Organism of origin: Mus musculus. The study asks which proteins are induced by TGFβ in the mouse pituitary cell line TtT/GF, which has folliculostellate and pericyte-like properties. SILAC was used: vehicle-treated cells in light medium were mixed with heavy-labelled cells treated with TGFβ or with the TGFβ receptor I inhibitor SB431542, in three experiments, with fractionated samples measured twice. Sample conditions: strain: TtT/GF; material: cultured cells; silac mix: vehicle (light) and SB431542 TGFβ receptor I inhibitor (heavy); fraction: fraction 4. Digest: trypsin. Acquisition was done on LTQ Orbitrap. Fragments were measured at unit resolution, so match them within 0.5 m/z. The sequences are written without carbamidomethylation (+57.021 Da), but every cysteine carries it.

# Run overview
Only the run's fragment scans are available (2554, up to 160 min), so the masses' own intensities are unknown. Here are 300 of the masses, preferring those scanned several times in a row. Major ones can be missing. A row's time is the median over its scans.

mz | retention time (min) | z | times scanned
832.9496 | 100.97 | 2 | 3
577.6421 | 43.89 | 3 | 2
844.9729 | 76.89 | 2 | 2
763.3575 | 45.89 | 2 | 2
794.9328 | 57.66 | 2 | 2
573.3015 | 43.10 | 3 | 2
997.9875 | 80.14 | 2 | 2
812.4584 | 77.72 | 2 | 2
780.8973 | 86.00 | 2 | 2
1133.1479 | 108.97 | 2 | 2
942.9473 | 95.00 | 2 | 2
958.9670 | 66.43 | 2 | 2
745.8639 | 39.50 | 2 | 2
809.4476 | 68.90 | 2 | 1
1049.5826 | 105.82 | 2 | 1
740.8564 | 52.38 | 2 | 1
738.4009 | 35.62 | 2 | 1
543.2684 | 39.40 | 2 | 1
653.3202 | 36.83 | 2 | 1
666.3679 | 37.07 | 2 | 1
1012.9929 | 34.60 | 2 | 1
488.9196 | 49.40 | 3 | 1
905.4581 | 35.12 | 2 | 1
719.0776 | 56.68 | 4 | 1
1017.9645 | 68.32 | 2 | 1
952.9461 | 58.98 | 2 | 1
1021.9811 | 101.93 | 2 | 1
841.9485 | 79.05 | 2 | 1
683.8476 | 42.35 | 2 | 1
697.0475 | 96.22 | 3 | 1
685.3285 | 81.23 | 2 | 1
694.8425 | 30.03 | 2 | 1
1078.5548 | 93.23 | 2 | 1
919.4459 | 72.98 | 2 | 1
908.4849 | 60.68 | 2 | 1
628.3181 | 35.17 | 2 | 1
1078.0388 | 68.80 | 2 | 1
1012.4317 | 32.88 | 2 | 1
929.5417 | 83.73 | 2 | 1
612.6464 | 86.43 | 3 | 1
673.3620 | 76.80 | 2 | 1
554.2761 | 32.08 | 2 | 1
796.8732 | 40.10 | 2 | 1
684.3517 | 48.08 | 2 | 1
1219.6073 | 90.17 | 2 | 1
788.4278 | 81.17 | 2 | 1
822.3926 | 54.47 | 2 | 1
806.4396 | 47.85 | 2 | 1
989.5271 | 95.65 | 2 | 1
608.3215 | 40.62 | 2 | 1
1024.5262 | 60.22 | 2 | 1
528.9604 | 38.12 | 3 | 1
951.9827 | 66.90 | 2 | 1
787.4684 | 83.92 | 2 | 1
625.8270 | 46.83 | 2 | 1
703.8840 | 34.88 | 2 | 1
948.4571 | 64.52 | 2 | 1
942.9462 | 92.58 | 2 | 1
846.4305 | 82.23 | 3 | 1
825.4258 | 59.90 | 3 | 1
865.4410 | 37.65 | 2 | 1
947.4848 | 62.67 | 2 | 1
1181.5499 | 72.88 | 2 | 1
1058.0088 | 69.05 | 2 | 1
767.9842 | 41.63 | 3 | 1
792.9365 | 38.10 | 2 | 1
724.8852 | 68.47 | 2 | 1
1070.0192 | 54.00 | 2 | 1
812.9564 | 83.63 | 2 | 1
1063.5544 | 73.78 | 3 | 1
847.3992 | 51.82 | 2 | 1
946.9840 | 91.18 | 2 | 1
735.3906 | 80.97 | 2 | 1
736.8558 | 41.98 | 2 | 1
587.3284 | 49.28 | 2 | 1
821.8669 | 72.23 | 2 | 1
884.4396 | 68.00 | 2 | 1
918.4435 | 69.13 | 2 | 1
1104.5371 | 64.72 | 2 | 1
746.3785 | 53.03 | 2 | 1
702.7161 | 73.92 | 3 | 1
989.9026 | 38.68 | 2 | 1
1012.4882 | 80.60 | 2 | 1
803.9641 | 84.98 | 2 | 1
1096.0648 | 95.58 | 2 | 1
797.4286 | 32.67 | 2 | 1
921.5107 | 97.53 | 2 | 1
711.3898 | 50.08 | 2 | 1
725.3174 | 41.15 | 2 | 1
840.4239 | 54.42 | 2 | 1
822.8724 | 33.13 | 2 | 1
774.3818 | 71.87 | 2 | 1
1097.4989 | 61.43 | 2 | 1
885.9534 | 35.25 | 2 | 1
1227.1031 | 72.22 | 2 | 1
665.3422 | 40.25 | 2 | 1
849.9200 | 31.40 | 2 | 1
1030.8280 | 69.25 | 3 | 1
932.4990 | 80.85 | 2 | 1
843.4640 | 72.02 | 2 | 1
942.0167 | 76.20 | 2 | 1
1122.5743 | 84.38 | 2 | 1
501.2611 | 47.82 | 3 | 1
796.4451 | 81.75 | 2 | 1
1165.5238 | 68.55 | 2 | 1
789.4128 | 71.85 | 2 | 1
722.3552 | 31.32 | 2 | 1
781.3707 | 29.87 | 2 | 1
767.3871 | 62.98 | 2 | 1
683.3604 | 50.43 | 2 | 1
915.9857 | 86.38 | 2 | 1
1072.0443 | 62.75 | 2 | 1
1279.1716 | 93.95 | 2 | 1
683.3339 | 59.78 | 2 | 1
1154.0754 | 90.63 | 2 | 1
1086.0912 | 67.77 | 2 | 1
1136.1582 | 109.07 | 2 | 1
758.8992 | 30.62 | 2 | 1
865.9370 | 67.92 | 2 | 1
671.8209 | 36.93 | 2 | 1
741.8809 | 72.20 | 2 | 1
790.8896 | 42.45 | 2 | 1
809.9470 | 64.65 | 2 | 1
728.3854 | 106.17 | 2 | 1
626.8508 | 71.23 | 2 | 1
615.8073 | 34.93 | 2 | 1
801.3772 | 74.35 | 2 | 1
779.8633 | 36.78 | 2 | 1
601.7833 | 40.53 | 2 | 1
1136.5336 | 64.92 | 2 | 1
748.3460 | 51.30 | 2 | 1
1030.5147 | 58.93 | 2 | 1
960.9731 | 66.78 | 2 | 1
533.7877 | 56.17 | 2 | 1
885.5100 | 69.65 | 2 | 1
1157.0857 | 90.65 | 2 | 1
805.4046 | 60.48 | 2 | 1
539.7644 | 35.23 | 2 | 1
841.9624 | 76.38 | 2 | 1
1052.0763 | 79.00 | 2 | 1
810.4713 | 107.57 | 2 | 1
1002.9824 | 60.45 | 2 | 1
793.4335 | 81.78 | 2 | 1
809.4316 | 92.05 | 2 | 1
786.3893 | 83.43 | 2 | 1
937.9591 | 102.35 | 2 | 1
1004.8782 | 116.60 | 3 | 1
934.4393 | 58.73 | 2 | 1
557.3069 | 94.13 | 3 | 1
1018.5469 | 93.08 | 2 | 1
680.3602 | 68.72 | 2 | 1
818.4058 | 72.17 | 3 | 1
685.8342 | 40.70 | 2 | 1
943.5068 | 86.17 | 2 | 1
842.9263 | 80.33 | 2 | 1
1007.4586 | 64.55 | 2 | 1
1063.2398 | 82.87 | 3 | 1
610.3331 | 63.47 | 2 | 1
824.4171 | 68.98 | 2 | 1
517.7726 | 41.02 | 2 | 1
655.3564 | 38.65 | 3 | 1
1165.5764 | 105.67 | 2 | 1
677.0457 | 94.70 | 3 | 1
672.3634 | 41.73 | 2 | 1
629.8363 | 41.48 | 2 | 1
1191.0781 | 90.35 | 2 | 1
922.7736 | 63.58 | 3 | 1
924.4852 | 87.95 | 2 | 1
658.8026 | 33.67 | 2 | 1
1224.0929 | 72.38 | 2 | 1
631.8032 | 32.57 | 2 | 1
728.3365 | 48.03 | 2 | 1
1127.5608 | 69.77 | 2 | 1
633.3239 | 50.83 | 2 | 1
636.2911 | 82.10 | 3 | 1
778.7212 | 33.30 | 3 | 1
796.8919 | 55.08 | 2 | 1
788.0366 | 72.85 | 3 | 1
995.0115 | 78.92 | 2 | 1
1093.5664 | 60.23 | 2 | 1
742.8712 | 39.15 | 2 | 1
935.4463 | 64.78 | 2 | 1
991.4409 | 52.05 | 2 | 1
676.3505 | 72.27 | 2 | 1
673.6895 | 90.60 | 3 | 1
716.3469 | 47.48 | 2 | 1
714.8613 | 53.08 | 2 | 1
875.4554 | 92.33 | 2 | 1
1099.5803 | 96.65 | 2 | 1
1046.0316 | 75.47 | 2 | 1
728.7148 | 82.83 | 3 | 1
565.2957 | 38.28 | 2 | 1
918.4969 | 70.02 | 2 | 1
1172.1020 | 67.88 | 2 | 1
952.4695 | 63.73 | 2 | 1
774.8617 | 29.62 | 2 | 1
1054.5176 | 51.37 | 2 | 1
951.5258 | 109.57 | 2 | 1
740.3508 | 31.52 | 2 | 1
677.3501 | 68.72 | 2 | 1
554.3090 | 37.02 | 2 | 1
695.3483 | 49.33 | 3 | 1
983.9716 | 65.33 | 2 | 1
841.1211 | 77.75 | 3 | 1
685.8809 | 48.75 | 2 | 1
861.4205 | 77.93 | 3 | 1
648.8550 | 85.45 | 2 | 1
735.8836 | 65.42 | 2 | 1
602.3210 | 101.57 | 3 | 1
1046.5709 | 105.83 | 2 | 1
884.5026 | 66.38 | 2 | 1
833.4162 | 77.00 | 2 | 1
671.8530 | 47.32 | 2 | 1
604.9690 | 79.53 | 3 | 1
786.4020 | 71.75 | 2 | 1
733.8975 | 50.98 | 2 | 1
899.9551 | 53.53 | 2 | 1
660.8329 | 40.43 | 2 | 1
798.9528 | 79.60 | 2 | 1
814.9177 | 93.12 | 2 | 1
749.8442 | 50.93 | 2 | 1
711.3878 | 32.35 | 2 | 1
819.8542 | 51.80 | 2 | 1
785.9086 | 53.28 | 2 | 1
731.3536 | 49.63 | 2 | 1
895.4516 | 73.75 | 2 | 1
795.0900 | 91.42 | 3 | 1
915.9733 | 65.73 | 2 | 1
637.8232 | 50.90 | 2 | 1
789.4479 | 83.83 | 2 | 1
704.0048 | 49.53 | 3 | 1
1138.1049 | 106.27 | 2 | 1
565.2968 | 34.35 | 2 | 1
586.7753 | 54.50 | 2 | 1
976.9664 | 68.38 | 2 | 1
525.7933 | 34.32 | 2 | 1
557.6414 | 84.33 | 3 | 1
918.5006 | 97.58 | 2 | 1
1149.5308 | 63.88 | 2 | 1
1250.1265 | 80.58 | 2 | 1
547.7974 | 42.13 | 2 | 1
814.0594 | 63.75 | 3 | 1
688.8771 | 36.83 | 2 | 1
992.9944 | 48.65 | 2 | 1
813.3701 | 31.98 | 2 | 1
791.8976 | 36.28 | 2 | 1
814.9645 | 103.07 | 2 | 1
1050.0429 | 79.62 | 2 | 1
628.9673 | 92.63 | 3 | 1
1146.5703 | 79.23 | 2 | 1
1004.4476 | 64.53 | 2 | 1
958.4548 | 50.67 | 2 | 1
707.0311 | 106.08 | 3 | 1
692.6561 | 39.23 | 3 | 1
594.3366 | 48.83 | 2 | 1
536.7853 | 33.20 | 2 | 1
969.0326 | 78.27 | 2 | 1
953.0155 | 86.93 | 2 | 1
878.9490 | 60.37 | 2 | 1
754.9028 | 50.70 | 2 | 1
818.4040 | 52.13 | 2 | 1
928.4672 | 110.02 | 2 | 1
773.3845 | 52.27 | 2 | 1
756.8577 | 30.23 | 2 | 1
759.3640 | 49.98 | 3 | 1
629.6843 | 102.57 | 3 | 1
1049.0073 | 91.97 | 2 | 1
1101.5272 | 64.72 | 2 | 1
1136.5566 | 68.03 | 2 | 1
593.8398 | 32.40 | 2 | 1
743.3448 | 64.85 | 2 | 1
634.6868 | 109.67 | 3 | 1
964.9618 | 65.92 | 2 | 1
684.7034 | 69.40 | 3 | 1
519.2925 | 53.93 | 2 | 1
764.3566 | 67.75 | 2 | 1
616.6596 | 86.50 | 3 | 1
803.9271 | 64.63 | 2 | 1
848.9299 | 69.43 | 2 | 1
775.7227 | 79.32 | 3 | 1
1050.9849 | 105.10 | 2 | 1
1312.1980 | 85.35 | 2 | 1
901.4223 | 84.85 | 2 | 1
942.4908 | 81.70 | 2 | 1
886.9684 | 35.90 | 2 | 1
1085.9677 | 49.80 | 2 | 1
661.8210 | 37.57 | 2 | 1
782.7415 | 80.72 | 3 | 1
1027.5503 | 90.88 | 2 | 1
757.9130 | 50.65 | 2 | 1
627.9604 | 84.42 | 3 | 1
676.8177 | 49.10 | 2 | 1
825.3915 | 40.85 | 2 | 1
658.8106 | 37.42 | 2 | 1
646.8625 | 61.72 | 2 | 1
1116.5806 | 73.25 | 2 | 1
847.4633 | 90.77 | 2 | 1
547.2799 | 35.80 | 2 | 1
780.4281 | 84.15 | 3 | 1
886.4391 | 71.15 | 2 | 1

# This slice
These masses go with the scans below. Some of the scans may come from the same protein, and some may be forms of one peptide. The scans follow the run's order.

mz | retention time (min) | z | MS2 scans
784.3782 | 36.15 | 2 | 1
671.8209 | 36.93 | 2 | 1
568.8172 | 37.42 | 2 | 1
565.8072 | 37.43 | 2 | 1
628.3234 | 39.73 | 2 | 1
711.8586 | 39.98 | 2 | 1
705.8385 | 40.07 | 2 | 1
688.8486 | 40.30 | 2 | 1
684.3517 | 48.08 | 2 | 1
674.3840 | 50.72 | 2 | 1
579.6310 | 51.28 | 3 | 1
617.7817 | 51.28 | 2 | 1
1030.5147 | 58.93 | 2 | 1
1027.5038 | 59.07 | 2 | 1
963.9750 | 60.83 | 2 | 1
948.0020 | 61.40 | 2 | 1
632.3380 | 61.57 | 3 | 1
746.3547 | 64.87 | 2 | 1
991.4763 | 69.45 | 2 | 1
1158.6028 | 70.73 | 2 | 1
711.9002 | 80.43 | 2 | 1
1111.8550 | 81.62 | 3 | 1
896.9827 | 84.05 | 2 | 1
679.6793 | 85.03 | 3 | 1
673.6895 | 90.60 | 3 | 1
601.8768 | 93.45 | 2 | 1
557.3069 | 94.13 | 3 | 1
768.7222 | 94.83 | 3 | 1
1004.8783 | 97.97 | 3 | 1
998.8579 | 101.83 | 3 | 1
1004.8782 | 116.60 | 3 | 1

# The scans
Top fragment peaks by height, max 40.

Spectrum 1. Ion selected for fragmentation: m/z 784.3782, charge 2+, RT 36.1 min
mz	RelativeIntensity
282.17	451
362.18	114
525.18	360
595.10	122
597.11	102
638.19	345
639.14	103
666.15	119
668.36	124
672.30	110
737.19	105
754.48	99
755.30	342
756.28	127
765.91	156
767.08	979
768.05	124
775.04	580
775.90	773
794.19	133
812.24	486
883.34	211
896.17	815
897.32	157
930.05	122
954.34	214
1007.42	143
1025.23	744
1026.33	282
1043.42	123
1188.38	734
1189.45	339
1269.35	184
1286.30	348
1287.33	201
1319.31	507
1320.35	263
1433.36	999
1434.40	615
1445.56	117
Top hit: K(+6)NMYEEEINETR(+6) - very strong
Protein: Lamin-B1 (Lmnb1, P14733)
Peak identities:
282.17	y2
525.18	y4
595.10	y9^2+
638.19	y5
639.14	y5 isotope
672.30	b5
767.08	y6
768.05	y6 isotope
775.04	parent-H2O^2+
896.17	y7
897.32	y7 isotope
930.05	b7
1025.23	y8
1026.33	y8 isotope
1043.42	b8
1188.38	y9
1189.45	y9 isotope
1269.35	b10-NH3
1286.30	b10
1287.33	b10 isotope
1319.31	y10
1320.35	y10 isotope
1433.36	y11
1434.40	y11 isotope

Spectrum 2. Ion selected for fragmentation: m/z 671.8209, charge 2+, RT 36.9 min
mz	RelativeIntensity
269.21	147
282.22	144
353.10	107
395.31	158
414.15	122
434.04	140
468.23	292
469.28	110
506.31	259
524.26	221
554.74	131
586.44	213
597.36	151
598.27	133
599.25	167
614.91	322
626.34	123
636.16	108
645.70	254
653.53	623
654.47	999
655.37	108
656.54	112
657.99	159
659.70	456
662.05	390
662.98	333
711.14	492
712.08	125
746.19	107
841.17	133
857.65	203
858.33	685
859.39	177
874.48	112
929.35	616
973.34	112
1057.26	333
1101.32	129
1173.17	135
Top hit: NGNQAFNEDSLK(+6) - very strong
Protein: Ragulator complex protein LAMTOR2 (Lamtor2, Q9JHS3)
Peak identities:
353.10	y3
414.15	b4
468.23	y4
469.28	y4 isotope
586.44	y10^2+
597.36	y5
614.91	y11^2+
711.14	y6
712.08	y6 isotope
746.19	b7
858.33	y7
859.39	y7 isotope
929.35	y8
973.34	b9-NH3
1057.26	y9

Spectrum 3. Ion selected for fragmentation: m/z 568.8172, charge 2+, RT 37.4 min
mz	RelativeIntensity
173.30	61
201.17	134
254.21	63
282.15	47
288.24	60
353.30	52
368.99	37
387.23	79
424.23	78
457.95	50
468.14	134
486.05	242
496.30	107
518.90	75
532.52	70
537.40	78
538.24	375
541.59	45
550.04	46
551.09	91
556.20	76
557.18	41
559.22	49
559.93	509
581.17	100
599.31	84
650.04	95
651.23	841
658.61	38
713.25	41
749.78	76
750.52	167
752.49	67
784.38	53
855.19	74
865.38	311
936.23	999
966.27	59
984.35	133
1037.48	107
Top hit: VTADVINAAEK(+6) - very strong
Protein: D-3-phosphoglycerate dehydrogenase (Phgdh, Q61753)
Peak identities:
201.17	b2
254.21	b3-H2O
282.15	y2
353.30	y3
368.99	b4-H2O
387.23	b4
424.23	y4
468.14	b5-H2O
486.05	b5
538.24	y5
559.93	parent-H2O^2+
581.17	b6-H2O
599.31	b6
651.23	y6
713.25	b7
750.52	y7
784.38	b8
855.19	b9
865.38	y8
936.23	y9
966.27	b10-H2O
984.35	b10
1037.48	y10

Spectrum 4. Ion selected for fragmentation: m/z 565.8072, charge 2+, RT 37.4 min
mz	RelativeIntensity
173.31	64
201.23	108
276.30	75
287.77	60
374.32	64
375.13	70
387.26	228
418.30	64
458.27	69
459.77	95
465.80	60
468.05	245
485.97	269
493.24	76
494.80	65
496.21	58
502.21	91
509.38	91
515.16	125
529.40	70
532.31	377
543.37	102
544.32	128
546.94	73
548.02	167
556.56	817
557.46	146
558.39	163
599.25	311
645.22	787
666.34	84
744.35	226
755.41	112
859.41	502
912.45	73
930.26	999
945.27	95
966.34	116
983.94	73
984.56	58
Relative to scan 3, the neutral mass is about 6.02 Da lighter. Recurring here: that scan's b2, b4, b5, b6 and b10. Shifted by that mass: scan 3's y2 to 276.30, y4 to 418.30, y5 to 532.31, y6 to 645.22, y7 to 744.35.
Top hit: VTADVINAAEK - very strong
Protein: D-3-phosphoglycerate dehydrogenase (Phgdh, Q61753)
Peak identities:
201.23	b2
276.30	y2
387.26	b4
418.30	y4
458.27	a5
465.80	y9^2+
468.05	b5-H2O
485.97	b5
515.16	y5-NH3
532.31	y5
556.56	parent-H2O^2+
599.25	b6
645.22	y6
744.35	y7
859.41	y8
912.45	y9-H2O
930.26	y9
966.34	b10-H2O
984.56	b10

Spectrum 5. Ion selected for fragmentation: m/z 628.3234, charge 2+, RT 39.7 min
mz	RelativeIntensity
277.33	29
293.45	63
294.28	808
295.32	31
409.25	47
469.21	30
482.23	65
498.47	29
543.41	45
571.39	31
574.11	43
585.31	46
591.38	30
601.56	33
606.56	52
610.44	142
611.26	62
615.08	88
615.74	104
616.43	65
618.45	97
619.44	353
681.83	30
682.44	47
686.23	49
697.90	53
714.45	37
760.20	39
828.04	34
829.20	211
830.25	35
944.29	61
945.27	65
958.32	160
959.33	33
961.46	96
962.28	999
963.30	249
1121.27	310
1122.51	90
Top hit: K(+6)YEFGESDLR(+6) - very strong
Protein: Cytoplasmic dynein 1 heavy chain 1 (Dync1h1, Q9JHU4)
Peak identities:
294.28	y2
574.11	b4
619.44	parent-H2O^2+
760.20	b6
829.20	y7
944.29	b8-H2O
945.27	b8-NH3
958.32	y8
959.33	y8 isotope
962.28	b8
963.30	b8 isotope
1121.27	y9

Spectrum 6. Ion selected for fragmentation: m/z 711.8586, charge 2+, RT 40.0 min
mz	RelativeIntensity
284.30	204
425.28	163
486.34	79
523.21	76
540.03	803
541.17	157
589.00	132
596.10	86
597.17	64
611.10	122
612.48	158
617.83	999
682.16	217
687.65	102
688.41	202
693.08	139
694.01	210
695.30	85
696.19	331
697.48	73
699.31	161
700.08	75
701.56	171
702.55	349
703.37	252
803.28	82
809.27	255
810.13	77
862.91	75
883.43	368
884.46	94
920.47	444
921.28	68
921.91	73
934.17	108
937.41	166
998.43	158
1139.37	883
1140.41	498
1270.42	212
Top hit: R(+6)FDDAVVQSDMK(+6) - very strong
Protein: Heat shock cognate 71 kDa protein (Hspa8, P63017)
Peak identities:
284.30	y2
425.28	b3
486.34	y4
523.21	b4-NH3
540.03	b4
541.17	b4 isotope
596.10	y5-H2O
611.10	b5
682.16	a6
693.08	b6-NH3
695.30	y6-H2O
696.19	y6-NH3
702.55	parent-H2O^2+
809.27	b7
810.13	b7 isotope
883.43	y8
884.46	y8 isotope
937.41	b8
998.43	y9
1139.37	b10
1140.41	b10 isotope
1270.42	b11

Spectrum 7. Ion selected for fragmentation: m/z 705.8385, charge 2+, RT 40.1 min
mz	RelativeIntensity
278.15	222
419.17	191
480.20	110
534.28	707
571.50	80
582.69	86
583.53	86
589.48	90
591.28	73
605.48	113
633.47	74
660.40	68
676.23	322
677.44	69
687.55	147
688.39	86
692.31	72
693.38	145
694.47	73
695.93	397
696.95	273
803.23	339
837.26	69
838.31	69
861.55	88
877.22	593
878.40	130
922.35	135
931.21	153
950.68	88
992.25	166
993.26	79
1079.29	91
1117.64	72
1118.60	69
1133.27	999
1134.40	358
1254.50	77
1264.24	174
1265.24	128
Top hit: RFDDAVVQSDMK - very strong
Protein: Heat shock cognate 71 kDa protein (Hspa8, P63017)
Peak identities:
278.15	y2
419.17	b3
480.20	y4
534.28	b4
803.23	b7
877.22	y8
878.40	y8 isotope
931.21	b8
992.25	y9
993.26	y9 isotope
1133.27	b10
1134.40	b10 isotope
1254.50	y11
1264.24	b11
1265.24	b11 isotope

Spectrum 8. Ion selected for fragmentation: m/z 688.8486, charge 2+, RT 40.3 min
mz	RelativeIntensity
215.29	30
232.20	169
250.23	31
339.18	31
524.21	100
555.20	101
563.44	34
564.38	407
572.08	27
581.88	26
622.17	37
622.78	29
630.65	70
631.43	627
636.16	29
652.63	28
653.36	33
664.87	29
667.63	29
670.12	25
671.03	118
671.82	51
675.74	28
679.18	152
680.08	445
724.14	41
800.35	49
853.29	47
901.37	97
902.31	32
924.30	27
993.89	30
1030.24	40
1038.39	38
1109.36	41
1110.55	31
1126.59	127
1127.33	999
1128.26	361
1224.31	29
Top hit: DK(+6)PETFEGQWK(+6) - very strong
Protein: Methylsterol monooxygenase 1 (Msmo1, Q9CRA4)
Peak identities:
232.20	b2-H2O
250.23	b2
339.18	y2
524.21	y4
555.20	y9-H2O^2+
564.38	y9^2+
631.43	y10^2+
636.16	y5-NH3
653.36	y5
680.08	parent-H2O^2+
724.14	b6
800.35	y6
853.29	b7
901.37	y7
902.31	y7 isotope
1030.24	y8
1038.39	b9
1109.36	y9-H2O
1127.33	y9
1128.26	y9 isotope
1224.31	b10

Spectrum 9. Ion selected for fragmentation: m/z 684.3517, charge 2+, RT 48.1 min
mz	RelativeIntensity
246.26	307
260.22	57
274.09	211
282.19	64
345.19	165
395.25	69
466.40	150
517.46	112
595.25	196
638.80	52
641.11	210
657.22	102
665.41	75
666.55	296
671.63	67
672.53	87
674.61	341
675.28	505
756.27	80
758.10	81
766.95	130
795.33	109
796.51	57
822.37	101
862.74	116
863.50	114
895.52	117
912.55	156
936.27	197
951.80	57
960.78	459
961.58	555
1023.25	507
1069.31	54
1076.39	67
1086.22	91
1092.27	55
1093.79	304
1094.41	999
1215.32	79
Top hit: CIASNQVEALEK(+6) - very strong
Protein: Leucine-rich PPR motif-containing protein, mitochondrial (Lrpprc, Q6PB66)
Peak identities:
246.26	a2
274.09	b2
282.19	y2
345.19	b3
395.25	y3
466.40	y4
595.25	y5
657.22	b6-NH3
675.28	parent-H2O^2+
756.27	b7-NH3
822.37	y7
936.27	y8
1023.25	y9
1069.31	b10-NH3
1076.39	y10-H2O
1086.22	b10
1094.41	y10
1215.32	b11

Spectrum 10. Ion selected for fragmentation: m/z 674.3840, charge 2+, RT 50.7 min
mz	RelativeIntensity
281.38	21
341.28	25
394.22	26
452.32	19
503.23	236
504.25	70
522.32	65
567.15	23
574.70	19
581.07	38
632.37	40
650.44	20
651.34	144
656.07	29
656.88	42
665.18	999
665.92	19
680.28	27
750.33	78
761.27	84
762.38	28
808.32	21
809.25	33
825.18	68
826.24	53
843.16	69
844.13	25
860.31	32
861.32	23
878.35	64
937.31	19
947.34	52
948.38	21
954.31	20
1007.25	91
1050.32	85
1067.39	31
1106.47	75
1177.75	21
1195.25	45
Top hit: QLVEQVEQIQK(+6) - very strong
Protein: Transmembrane emp24 domain-containing protein 9 (Tmed9, Q99KF1)
Peak identities:
341.28	b3
394.22	y3
522.32	y4
581.07	b5-NH3
651.34	y5
665.18	parent-H2O^2+
680.28	b6-NH3
750.33	y6
808.32	b7-H2O
809.25	b7-NH3
860.31	y7-H2O
878.35	y7
937.31	b8-NH3
954.31	b8
1007.25	y8
1050.32	b9-NH3
1067.39	b9
1106.47	y9

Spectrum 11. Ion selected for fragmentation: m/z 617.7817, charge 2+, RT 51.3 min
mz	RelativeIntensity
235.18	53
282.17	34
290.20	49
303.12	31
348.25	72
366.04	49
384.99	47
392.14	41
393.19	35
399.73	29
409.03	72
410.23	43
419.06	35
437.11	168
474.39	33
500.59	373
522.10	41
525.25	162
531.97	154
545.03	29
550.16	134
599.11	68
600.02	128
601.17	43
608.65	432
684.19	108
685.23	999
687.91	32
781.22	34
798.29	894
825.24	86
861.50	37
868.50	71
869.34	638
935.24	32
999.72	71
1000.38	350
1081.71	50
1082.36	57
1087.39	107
Top hit: FSMALCDQEK(+6) - very strong
Protein: Cytosolic phospholipase A2 (Pla2g4a, P47713)
Peak identities:
235.18	b2
282.17	y2
366.04	b3
392.14	y3-H2O
399.73	y6^2+
409.03	a4
419.06	b4-H2O
437.11	b4
500.59	y8^2+
522.10	a5
525.25	y4
550.16	b5
608.65	parent-H2O^2+
685.23	y5
781.22	y6-NH3
798.29	y6
825.24	b7
869.34	y7
935.24	b8-H2O
1000.38	y8
1082.36	b9
1087.39	y9

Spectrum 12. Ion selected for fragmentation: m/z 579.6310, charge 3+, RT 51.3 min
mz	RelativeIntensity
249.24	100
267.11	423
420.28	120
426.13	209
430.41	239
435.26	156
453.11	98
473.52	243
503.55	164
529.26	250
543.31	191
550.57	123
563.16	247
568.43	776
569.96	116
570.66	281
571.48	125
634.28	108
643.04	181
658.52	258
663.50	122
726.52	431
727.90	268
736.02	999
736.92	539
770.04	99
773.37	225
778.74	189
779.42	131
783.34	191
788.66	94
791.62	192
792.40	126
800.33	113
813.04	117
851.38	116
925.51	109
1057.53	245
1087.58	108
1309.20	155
Top hit: HEWQVNGLDDIK(+6)DR(+6) - very strong
Protein: Cofilin-2 (Cfl2, P45591)
Peak identities:
267.11	b2
426.13	b7^2+
430.41	y3
453.11	b3
529.26	y9^2+
543.31	y4
563.16	b4-H2O
569.96	y10-H2O^2+
643.04	y11^2+
658.52	y5
736.02	y12^2+
770.04	b13-H2O^2+
773.37	y6
778.74	b13^2+
791.62	y13-H2O^2+
800.33	y13^2+
851.38	b7
925.51	y8-H2O
1057.53	y9

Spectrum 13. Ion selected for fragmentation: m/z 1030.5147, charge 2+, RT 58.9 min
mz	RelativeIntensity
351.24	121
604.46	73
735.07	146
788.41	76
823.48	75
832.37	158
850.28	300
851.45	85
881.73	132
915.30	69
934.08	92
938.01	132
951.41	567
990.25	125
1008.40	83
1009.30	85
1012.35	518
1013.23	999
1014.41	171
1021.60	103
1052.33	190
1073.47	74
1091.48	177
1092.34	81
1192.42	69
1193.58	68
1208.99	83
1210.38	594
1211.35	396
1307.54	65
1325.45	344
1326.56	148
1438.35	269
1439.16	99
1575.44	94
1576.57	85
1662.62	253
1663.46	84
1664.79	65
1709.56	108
Top hit: NALVSHLDGTTPVCEDIGR(+6) - very strong
Protein: Cytochrome b-c1 complex subunit 1, mitochondrial (Uqcrc1, Q9CZ13)
Peak identities:
351.24	y3
735.07	b7
788.41	y14^2+
832.37	b8-H2O
850.28	b8
851.45	b8 isotope
881.73	y16^2+
938.01	y17^2+
951.41	y8
990.25	b10-H2O
1008.40	b10
1021.60	parent-H2O^2+
1052.33	y9
1091.48	b11-H2O
1192.42	y11-H2O
1210.38	y11
1211.35	y11 isotope
1307.54	y12-H2O
1325.45	y12
1326.56	y12 isotope
1438.35	y13
1439.16	y13 isotope
1575.44	y14
1662.62	y15
1663.46	y15 isotope
1709.56	b16

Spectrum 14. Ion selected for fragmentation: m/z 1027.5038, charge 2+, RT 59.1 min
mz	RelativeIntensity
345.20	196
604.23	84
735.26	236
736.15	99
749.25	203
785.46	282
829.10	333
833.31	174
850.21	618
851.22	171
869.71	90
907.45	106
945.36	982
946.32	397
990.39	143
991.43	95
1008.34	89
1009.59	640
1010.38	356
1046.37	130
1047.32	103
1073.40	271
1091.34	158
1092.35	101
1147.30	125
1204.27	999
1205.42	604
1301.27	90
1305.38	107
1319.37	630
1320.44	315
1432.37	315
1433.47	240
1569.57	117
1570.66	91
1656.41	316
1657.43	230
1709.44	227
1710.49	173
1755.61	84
Compared with scan 13, the neutral mass is about 6.02 Da lighter. The peaks in common include scan 13's b7, b8, b10 and b16. Moved by the same mass: scan 13's y3 to 345.20, y8 to 945.36, y9 to 1046.37, y11 to 1204.27, y12 to 1319.37.
Top hit: NALVSHLDGTTPVCEDIGR - very strong
Protein: Cytochrome b-c1 complex subunit 1, mitochondrial (Uqcrc1, Q9CZ13)
Peak identities:
345.20	y3
604.23	b6-H2O
735.26	b7
736.15	b7 isotope
749.25	y6
785.46	y14^2+
829.10	y15^2+
833.31	b8-NH3
850.21	b8
851.22	b8 isotope
907.45	b9
945.36	y8
946.32	y8 isotope
990.39	b10-H2O
991.43	b10-H2O isotope
1008.34	b10
1046.37	y9
1047.32	y9 isotope
1091.34	b11-H2O
1147.30	y10
1204.27	y11
1205.42	y11 isotope
1301.27	y12-H2O
1305.38	b13
1319.37	y12
1320.44	y12 isotope
1432.37	y13
1433.47	y13 isotope
1569.57	y14
1570.66	y14 isotope
1656.41	y15
1657.43	y15 isotope
1709.44	b16
1710.49	b16 isotope
1755.61	y16

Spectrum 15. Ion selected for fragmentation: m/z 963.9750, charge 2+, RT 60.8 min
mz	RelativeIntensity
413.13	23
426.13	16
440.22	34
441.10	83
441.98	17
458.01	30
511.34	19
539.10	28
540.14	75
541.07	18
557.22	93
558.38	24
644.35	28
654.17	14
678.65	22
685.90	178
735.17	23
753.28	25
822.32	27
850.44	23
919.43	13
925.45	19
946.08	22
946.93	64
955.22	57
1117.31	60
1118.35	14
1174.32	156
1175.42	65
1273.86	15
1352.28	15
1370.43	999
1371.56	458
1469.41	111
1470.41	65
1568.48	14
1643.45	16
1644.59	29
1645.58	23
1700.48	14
Top hit: QVMVVPVGPTCDEYAQK(+6) - very strong
Protein: Threonine--tRNA ligase 1, cytoplasmic (Tars1, Q9D0R2)
Peak identities:
440.22	b4-H2O
441.10	b4-NH3
441.98	b4-NH3 isotope
458.01	b4
539.10	b5-H2O
540.14	b5-NH3
541.07	b5-NH3 isotope
557.22	b5
558.38	b5 isotope
644.35	y5
654.17	b6
685.90	y12^2+
753.28	b7
850.44	y15^2+
1117.31	y9
1118.35	y9 isotope
1174.32	y10
1175.42	y10 isotope
1370.43	y12
1371.56	y12 isotope
1469.41	y13
1470.41	y13 isotope

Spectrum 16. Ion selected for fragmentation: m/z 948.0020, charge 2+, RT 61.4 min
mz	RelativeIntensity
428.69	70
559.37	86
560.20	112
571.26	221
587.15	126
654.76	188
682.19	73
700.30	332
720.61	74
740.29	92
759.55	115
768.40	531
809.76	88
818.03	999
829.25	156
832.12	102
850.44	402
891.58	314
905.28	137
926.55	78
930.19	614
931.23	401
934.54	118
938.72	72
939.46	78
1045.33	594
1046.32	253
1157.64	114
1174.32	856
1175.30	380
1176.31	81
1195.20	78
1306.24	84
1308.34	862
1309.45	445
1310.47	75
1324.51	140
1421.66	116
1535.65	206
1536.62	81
Top hit: IFVGGIK(+6)EDTEEYNLR(+6) - very strong
Protein: Heterogeneous nuclear ribonucleoprotein A3 (Hnrnpa3, Q8BG05)
Peak identities:
559.37	a6
571.26	y4
587.15	b6
654.76	y10^2+
682.19	y5-H2O
700.30	y5
740.29	y12^2+
768.40	y13^2+
818.03	y14^2+
829.25	y6
850.44	b8
891.58	y15^2+
930.19	y7
931.23	y7 isotope
938.72	parent-H2O^2+
1045.33	y8
1046.32	y8 isotope
1174.32	y9
1175.30	y9 isotope
1195.20	b11
1308.34	y10
1309.45	y10 isotope
1324.51	b12
1421.66	y11
1535.65	y13
1536.62	y13 isotope

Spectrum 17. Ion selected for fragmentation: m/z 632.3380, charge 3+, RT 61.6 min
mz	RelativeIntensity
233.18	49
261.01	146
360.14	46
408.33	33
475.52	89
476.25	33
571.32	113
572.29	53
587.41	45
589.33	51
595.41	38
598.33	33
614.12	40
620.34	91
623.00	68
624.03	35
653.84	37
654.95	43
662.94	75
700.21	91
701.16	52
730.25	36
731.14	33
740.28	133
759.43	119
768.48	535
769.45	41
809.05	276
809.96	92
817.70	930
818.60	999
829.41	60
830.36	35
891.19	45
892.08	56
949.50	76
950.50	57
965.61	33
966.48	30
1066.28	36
Same neutral mass as scan 16, in a different charge state and at about the same time. Recurring here: scan 16's b6, y4, y5, y6, y10^2+, y12^2+, y13^2+ and y14^2+.
Top hit: IFVGGIK(+6)EDTEEYNLR(+6) - very strong
Protein: Heterogeneous nuclear ribonucleoprotein A3 (Hnrnpa3, Q8BG05)
Peak identities:
233.18	a2
261.01	b2
360.14	b3
408.33	y3
571.32	y4
572.29	y4 isotope
587.41	b6
598.33	b11^2+
653.84	b12-H2O^2+
654.95	y10^2+
662.94	b12^2+
700.21	y5
701.16	y5 isotope
740.28	y12^2+
759.43	y13-H2O^2+
768.48	y13^2+
809.05	y14-H2O^2+
817.70	y14^2+
829.41	y6
830.36	y6 isotope
965.61	b9

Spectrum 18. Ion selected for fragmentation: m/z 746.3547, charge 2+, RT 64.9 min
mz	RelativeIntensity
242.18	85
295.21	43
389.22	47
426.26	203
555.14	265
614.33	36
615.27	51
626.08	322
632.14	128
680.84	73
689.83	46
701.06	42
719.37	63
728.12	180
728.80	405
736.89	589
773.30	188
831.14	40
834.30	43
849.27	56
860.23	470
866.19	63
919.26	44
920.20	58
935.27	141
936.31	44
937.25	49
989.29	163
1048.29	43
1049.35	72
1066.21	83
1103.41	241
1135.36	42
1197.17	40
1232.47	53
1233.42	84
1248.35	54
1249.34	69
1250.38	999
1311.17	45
Top hit: IQFNESFAEMNR(+6) - very strong
Protein: Cytochrome c oxidase subunit 4 isoform 1, mitochondrial (Cox4i1, P19783)
Peak identities:
242.18	b2
295.21	y2
389.22	b3
426.26	y3
555.14	y4
614.33	b5-H2O
615.27	b5-NH3
626.08	y5
632.14	b5
680.84	y11-H2O^2+
689.83	y11^2+
701.06	b6-H2O
719.37	b6
736.89	parent-H2O^2+
773.30	y6
849.27	b7-NH3
860.23	y7
866.19	b7
919.26	b8-H2O
920.20	b8-NH3
937.25	b8
989.29	y8
1048.29	b9-H2O
1049.35	b9-NH3
1066.21	b9
1103.41	y9
1232.47	y10-H2O
1233.42	y10-NH3
1250.38	y10

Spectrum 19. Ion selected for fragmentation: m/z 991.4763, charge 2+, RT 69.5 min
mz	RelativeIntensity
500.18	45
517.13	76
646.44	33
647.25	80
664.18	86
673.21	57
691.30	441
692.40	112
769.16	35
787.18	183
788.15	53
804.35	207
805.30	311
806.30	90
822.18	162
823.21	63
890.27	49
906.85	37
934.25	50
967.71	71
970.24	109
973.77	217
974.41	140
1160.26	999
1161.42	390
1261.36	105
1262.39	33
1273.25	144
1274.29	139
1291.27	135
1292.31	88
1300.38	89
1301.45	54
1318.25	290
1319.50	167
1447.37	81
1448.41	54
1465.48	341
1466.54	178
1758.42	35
Top hit: MASNIFGTPEENPPSWAK(+6) - very strong
Protein: Jupiter microtubule associated homolog 1 (Jpt1, P97825)
Peak identities:
500.18	b5-NH3
517.13	b5
647.25	b6-NH3
664.18	b6
673.21	y6-H2O
691.30	y6
692.40	y6 isotope
787.18	y7-H2O
804.35	b8-H2O
805.30	y7
806.30	y7 isotope
822.18	b8
823.21	b8 isotope
890.27	y16^2+
934.25	y8
1160.26	y10
1161.42	y10 isotope
1261.36	y11
1262.39	y11 isotope
1273.25	b12-H2O
1291.27	b12
1292.31	b12 isotope
1300.38	y12-H2O
1318.25	y12
1447.37	y13-H2O
1465.48	y13
1466.54	y13 isotope
1758.42	b16

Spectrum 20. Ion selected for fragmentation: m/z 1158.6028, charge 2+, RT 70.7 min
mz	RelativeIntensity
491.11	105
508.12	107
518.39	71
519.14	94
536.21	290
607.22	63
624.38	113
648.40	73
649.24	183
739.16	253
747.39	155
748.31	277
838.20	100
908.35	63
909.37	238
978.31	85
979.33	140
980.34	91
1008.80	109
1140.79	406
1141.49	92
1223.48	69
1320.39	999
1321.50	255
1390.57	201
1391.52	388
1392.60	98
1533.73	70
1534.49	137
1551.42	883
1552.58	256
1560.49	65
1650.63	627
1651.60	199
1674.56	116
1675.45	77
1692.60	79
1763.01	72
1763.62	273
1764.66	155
Top hit: QGNGPVLVCAPSNIAVDQLTEK(+6) - very strong
Protein: Regulator of nonsense transcripts 1 (Upf1, Q9EPU0)
Peak identities:
536.21	b6-NH3
607.22	y5-NH3
624.38	y5
649.24	b7-NH3
739.16	y6
747.39	b8-H2O
748.31	b8-NH3
838.20	y7
908.35	b9-NH3
909.37	y8
978.31	b10-H2O
979.33	b10-NH3
980.34	b10-NH3 isotope
1008.80	y19^2+
1223.48	y11
1320.39	y12
1321.50	y12 isotope
1390.57	b14-NH3
1391.52	y13
1392.60	y13 isotope
1533.73	y14-H2O
1534.49	y14-NH3
1551.42	y14
1552.58	y14 isotope
1560.49	b16-NH3
1650.63	y15
1651.60	y15 isotope
1674.56	b17-H2O
1675.45	b17-H2O isotope
1692.60	b17
1763.62	y16
1764.66	y16 isotope

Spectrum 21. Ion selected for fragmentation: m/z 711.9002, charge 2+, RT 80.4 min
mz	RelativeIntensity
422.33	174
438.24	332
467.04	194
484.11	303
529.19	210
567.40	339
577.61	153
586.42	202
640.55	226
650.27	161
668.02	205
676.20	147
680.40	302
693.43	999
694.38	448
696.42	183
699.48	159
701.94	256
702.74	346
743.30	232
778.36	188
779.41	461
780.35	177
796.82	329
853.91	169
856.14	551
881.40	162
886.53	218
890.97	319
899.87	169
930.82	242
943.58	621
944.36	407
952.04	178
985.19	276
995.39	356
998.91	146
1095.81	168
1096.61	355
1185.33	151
Top hit: AAAITSDLLESLGR(+6) - very strong
Protein: Periostin (Postn, Q62009)
Peak identities:
438.24	y4
567.40	y5
680.40	y6
702.74	parent-H2O^2+
743.30	b8
995.39	y9
1096.61	y10
1185.33	b12

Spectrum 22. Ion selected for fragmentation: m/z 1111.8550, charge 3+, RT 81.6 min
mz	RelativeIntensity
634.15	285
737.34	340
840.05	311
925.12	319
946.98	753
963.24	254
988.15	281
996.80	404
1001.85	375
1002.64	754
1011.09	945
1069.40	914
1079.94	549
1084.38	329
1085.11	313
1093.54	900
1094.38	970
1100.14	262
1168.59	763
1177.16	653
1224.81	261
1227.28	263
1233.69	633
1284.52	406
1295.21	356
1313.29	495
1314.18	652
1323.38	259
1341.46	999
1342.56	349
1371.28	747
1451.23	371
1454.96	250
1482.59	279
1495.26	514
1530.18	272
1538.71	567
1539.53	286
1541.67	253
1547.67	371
Top hit: ESESCDCLQGFQLTHSLGGGTGSGMGTLLISK(+6) - very strong
Protein: Tubulin beta-2A chain (Tubb2a, Q7TMM9) (or a close relative)
Peak identities:
737.34	y7
840.05	y18^2+
946.98	y20^2+
963.24	b8-H2O
988.15	b17-H2O^2+ or b17-NH3^2+
996.80	b17^2+
1011.09	y21^2+
1069.40	y11
1084.38	y22^2+
1177.16	y24^2+
1233.69	y25^2+ or b24^2+
1284.52	y14
1313.29	b11
1341.46	y15
1342.56	y15 isotope
1371.28	y27^2+
1451.23	y28^2+
1482.59	b29-NH3^2+ or b29-H2O^2+
1538.71	b30-H2O^2+
1541.67	y17
1547.67	b30^2+

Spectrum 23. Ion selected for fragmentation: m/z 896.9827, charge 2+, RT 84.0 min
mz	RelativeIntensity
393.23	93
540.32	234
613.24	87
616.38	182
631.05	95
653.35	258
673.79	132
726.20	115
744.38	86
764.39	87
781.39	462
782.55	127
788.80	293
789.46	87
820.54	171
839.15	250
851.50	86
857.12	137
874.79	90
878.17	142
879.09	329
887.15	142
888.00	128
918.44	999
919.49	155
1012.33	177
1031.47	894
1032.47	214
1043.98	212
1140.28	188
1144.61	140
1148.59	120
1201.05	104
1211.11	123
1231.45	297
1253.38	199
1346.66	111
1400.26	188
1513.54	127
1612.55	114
Top hit: SETEDSILHQLFIVR(+6) - very strong
Protein: DCC-interacting protein 13-alpha (Appl1, Q8K3H0)
Peak identities:
393.23	y3
540.32	y4
616.38	y10^2+
631.05	b6-H2O
653.35	y5
673.79	y11^2+
764.39	y6-NH3
781.39	y6
782.55	y6 isotope
788.80	y13^2+
918.44	y7
919.49	y7 isotope
1012.33	b9
1031.47	y8
1032.47	y8 isotope
1140.28	b10
1144.61	y9
1231.45	y10
1253.38	b11
1346.66	y11
1513.54	b13
1612.55	b14

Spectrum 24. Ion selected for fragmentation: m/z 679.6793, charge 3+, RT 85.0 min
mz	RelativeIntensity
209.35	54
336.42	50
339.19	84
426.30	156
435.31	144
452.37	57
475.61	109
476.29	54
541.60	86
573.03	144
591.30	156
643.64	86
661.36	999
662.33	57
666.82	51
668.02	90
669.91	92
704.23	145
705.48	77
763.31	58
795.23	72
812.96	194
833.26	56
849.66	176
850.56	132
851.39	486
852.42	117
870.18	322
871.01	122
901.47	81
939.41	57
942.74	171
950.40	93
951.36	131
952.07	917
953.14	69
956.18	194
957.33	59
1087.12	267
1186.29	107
Top hit: K(+6)YDVDTLDMVFLDHWK(+6) - very strong
Protein: Catechol O-methyltransferase (Comt, O88587)
Peak identities:
339.19	y2
426.30	y6^2+
475.61	y7^2+
476.29	y3
541.60	y8^2+
573.03	y4-H2O
591.30	y4
704.23	y5
763.31	y12^2+
812.96	y13^2+
833.26	y6-H2O
849.66	b14^2+
851.39	y6
852.42	y6 isotope
870.18	y14^2+
939.41	b8-NH3
942.74	b15^2+ or y15-H2O^2+
950.40	y7
952.07	y15^2+
956.18	b8
957.33	b8 isotope
1186.29	b10

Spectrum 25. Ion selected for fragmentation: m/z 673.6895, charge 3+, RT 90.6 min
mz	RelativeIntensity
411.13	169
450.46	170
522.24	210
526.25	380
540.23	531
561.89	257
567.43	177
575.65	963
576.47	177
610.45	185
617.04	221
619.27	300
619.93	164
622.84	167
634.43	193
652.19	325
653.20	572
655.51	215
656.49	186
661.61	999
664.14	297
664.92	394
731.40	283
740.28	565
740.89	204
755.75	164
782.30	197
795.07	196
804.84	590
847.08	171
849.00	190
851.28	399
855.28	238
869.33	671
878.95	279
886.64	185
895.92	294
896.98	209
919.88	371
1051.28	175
Top hit: FSHPEIVQLVSELETER(+6) - very strong
Protein: 5'-deoxynucleotidase HDDC2 (Hddc2, Q3SXD3)
Peak identities:
411.13	y3
522.24	y4-H2O
526.25	b9^2+
540.23	y4
575.65	b10^2+
610.45	b11-H2O^2+
619.27	b11^2+
653.20	y5
731.40	b13-H2O^2+
740.28	b13^2+
782.30	y6
804.84	b14^2+
855.28	b15^2+
869.33	y7
919.88	b16^2+

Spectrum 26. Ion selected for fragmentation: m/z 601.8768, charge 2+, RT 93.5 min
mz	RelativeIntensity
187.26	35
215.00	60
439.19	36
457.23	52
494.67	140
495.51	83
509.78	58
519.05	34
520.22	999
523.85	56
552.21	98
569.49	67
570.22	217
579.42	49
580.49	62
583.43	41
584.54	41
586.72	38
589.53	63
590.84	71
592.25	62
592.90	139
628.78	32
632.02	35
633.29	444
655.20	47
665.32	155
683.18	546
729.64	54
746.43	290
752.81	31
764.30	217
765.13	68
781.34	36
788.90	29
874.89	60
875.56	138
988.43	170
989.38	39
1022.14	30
Top hit: TLLELIPELR(+6) - very strong
Protein: Leucine-rich PPR motif-containing protein, mitochondrial (Lrpprc, Q6PB66)
Peak identities:
215.00	b2
439.19	b4-H2O
457.23	b4
494.67	y8^2+
520.22	y4
552.21	b5-H2O
570.22	b5
592.90	parent-H2O^2+
633.29	y5
665.32	b6-H2O
683.18	b6
746.43	y6
875.56	y7
988.43	y8
989.38	y8 isotope

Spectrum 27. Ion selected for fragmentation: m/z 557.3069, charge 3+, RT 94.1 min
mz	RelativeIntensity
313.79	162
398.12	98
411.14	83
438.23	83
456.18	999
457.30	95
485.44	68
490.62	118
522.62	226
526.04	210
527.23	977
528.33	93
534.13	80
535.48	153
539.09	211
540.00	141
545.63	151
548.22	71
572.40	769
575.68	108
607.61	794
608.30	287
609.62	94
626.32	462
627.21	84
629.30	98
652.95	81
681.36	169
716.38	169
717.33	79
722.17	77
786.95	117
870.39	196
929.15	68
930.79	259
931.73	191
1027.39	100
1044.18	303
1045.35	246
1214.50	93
Top hit: LLNNAFEELVAFQR(+6) - very strong
Protein: DNA replication licensing factor MCM3 (Mcm3, P25206)
Peak identities:
313.79	y5^2+
438.23	y3-H2O or b4-NH3
456.18	y3
457.30	y3 isotope
522.62	b9^2+
526.04	b5
527.23	y4
528.33	y4 isotope
572.40	b10^2+
607.61	b11^2+
626.32	y5
627.21	y5 isotope
681.36	b12^2+
1044.18	b9
1045.35	b9 isotope
1214.50	b11

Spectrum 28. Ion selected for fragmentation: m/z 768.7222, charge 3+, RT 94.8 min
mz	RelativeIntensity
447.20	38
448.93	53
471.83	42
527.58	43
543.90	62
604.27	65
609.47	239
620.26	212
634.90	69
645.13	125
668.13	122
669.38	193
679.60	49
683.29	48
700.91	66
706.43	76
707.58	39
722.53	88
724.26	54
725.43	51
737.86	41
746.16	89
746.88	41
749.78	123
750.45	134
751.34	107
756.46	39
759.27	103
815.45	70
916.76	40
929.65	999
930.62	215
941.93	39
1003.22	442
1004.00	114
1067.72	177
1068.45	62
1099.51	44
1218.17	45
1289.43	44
Top hit: GLEFPMTDLDMLSPIHTPQR(+6) - strong
Protein: Target of Myb1 membrane trafficking protein (Tom1, O88746)
Peak identities:
447.20	b4
620.26	y16^3+
669.38	y17^3+
749.78	y19^3+
815.45	y14^2+
929.65	y16^2+
1003.22	y17^2+
1067.72	y18^2+

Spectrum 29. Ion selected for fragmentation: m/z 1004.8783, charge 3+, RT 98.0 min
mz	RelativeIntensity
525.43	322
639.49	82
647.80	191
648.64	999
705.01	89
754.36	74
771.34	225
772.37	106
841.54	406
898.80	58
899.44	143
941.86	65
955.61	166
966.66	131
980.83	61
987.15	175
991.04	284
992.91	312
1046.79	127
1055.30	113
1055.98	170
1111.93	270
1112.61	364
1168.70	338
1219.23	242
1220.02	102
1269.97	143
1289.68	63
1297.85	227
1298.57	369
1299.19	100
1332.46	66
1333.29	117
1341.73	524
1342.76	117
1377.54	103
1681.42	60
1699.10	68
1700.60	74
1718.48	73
Top hit: DGSASGTTLLEALDCILPPTR(+6)PTDK(+6)PLR(+6) - very strong
Protein: Elongation factor 1-alpha 1 (Eef1a1, P10126)
Peak identities:
525.43	y4
648.64	y11^2+
705.01	y12^2+
841.54	y14^2+
955.61	y16^2+
966.66	y27^3+
991.04	y17^2+
1046.79	y18-H2O^2+
1055.98	y18^2+
1112.61	y19^2+
1168.70	y20^2+
1219.23	y21^2+
1269.97	y22^2+
1298.57	y23^2+
1341.73	y24^2+
1377.54	y25^2+

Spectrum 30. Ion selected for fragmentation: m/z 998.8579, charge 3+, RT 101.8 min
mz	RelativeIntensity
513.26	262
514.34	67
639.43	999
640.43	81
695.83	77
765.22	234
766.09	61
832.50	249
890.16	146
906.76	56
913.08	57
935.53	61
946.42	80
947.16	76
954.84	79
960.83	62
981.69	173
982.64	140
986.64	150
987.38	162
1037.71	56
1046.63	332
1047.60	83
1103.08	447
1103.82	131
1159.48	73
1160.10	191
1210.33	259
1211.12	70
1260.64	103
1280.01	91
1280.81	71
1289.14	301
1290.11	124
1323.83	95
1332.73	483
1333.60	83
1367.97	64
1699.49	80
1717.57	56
Relative to scan 29, the neutral mass is about 18.06 Da lighter. Moved by the same mass, divided by the ion's charge: scan 29's y11^2+ to 639.43, y12^2+ to 695.83, y14^2+ to 832.50, y16^2+ to 946.42, y18^2+ to 1046.63.
Top hit: DGSASGTTLLEALDCILPPTRPTDKPLR - very strong
Protein: Elongation factor 1-alpha 1 (Eef1a1, P10126)
Peak identities:
513.26	y4
514.34	y4 isotope
639.43	y11^2+
695.83	y12^2+
832.50	y14^2+
890.16	y15^2+
946.42	y16^2+
960.83	y27^3+
1037.71	y18-H2O^2+
1046.63	y18^2+
1103.08	y19^2+
1160.10	y20^2+
1210.33	y21^2+
1260.64	y22^2+ or y11-NH3
1289.14	y23^2+
1323.83	y24-H2O^2+
1332.73	y24^2+

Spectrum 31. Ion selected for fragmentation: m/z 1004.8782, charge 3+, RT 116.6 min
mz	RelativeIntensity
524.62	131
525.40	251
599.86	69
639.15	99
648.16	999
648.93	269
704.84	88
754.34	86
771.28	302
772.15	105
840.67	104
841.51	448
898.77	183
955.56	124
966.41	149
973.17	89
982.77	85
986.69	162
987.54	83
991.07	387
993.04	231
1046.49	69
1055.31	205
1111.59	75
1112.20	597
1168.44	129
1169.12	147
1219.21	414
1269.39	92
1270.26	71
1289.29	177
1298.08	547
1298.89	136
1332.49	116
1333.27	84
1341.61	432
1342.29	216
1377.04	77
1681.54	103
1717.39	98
The same precursor as scan 29, but 19 min later. Shared peaks include that scan's y14^2+, y16^2+, y17^2+, y19^2+, y20^2+, y21^2+, y23^2+ and y24^2+.
Top hit: DGSASGTTLLEALDCILPPTR(+6)PTDK(+6)PLR(+6) - very strong
Protein: Elongation factor 1-alpha 1 (Eef1a1, P10126)
Peak identities:
525.40	y4
841.51	y14^2+
898.77	y15^2+ or b18-H2O^2+
955.56	y16^2+
991.07	y17^2+
1046.49	y18-H2O^2+
1112.20	y19^2+
1169.12	y20^2+
1219.21	y21^2+
1289.29	y23-H2O^2+
1298.08	y23^2+
1341.61	y24^2+
1377.04	y25^2+

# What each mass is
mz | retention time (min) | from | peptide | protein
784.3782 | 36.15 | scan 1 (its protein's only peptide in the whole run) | K(+6)NMYEEEINETR(+6) | Lmnb1 (rests on one peptide)
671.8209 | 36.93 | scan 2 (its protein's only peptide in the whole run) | NGNQAFNEDSLK(+6) | Lamtor2 (rests on one peptide)
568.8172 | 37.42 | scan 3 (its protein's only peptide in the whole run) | VTADVINAAEK(+6) | Phgdh (rests on one peptide)
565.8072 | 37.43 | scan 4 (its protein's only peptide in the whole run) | VTADVINAAEK | Phgdh (rests on one peptide)
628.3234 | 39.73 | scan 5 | K(+6)YEFGESDLR(+6) | Dync1h1
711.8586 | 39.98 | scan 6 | R(+6)FDDAVVQSDMK(+6) | Hspa8
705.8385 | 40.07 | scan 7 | RFDDAVVQSDMK | Hspa8
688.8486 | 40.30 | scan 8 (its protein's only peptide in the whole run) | DK(+6)PETFEGQWK(+6) | Msmo1 (rests on one peptide)
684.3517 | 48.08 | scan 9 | CIASNQVEALEK(+6) | Lrpprc
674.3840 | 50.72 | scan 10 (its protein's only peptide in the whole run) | QLVEQVEQIQK(+6) | Tmed9 (rests on one peptide)
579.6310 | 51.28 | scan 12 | HEWQVNGLDDIK(+6)DR(+6) | Cfl2
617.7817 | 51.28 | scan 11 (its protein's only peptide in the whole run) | FSMALCDQEK(+6) | Pla2g4a (rests on one peptide)
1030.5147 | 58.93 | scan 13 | NALVSHLDGTTPVCEDIGR(+6) | Uqcrc1
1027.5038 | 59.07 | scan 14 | NALVSHLDGTTPVCEDIGR | Uqcrc1
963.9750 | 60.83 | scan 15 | QVMVVPVGPTCDEYAQK(+6) | Tars1
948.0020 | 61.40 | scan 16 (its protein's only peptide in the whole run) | IFVGGIK(+6)EDTEEYNLR(+6) | Hnrnpa3 (rests on one peptide)
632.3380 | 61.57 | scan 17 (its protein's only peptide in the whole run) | IFVGGIK(+6)EDTEEYNLR(+6) | Hnrnpa3 (rests on one peptide)
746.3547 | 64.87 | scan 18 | IQFNESFAEMNR(+6) | Cox4i1
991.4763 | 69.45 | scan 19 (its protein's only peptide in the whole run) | MASNIFGTPEENPPSWAK(+6) | Jpt1 (rests on one peptide)
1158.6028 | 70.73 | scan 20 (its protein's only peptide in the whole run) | QGNGPVLVCAPSNIAVDQLTEK(+6) | Upf1 (rests on one peptide)
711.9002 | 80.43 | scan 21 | AAAITSDLLESLGR(+6) | Postn
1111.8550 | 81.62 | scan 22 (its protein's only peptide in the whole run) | ESESCDCLQGFQLTHSLGGGTGSGMGTLLISK(+6) | Tubb2a (or a close relative) (rests on one peptide)
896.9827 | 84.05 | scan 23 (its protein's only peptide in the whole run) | SETEDSILHQLFIVR(+6) | Appl1 (rests on one peptide)
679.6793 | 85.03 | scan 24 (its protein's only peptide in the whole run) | K(+6)YDVDTLDMVFLDHWK(+6) | Comt (rests on one peptide)
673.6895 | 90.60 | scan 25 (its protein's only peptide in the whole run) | FSHPEIVQLVSELETER(+6) | Hddc2 (rests on one peptide)
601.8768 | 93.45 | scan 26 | TLLELIPELR(+6) | Lrpprc
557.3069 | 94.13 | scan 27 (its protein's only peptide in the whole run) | LLNNAFEELVAFQR(+6) | Mcm3 (rests on one peptide)
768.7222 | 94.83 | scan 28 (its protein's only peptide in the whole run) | GLEFPMTDLDMLSPIHTPQR(+6) | Tom1 (rests on one peptide)
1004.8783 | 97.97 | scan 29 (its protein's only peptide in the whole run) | DGSASGTTLLEALDCILPPTR(+6)PTDK(+6)PLR(+6) | Eef1a1 (rests on one peptide)
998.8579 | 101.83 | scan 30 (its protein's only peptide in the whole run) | DGSASGTTLLEALDCILPPTRPTDKPLR | Eef1a1 (rests on one peptide)
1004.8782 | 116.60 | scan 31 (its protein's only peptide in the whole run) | DGSASGTTLLEALDCILPPTR(+6)PTDK(+6)PLR(+6) | Eef1a1 (rests on one peptide)

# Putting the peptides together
- Scans 9 and 26: 2 peptides of Leucine-rich PPR motif-containing protein, mitochondrial (Lrpprc, Q6PB66). These scans cover residues 929-940 and 1304-1313 of its 1392 residues.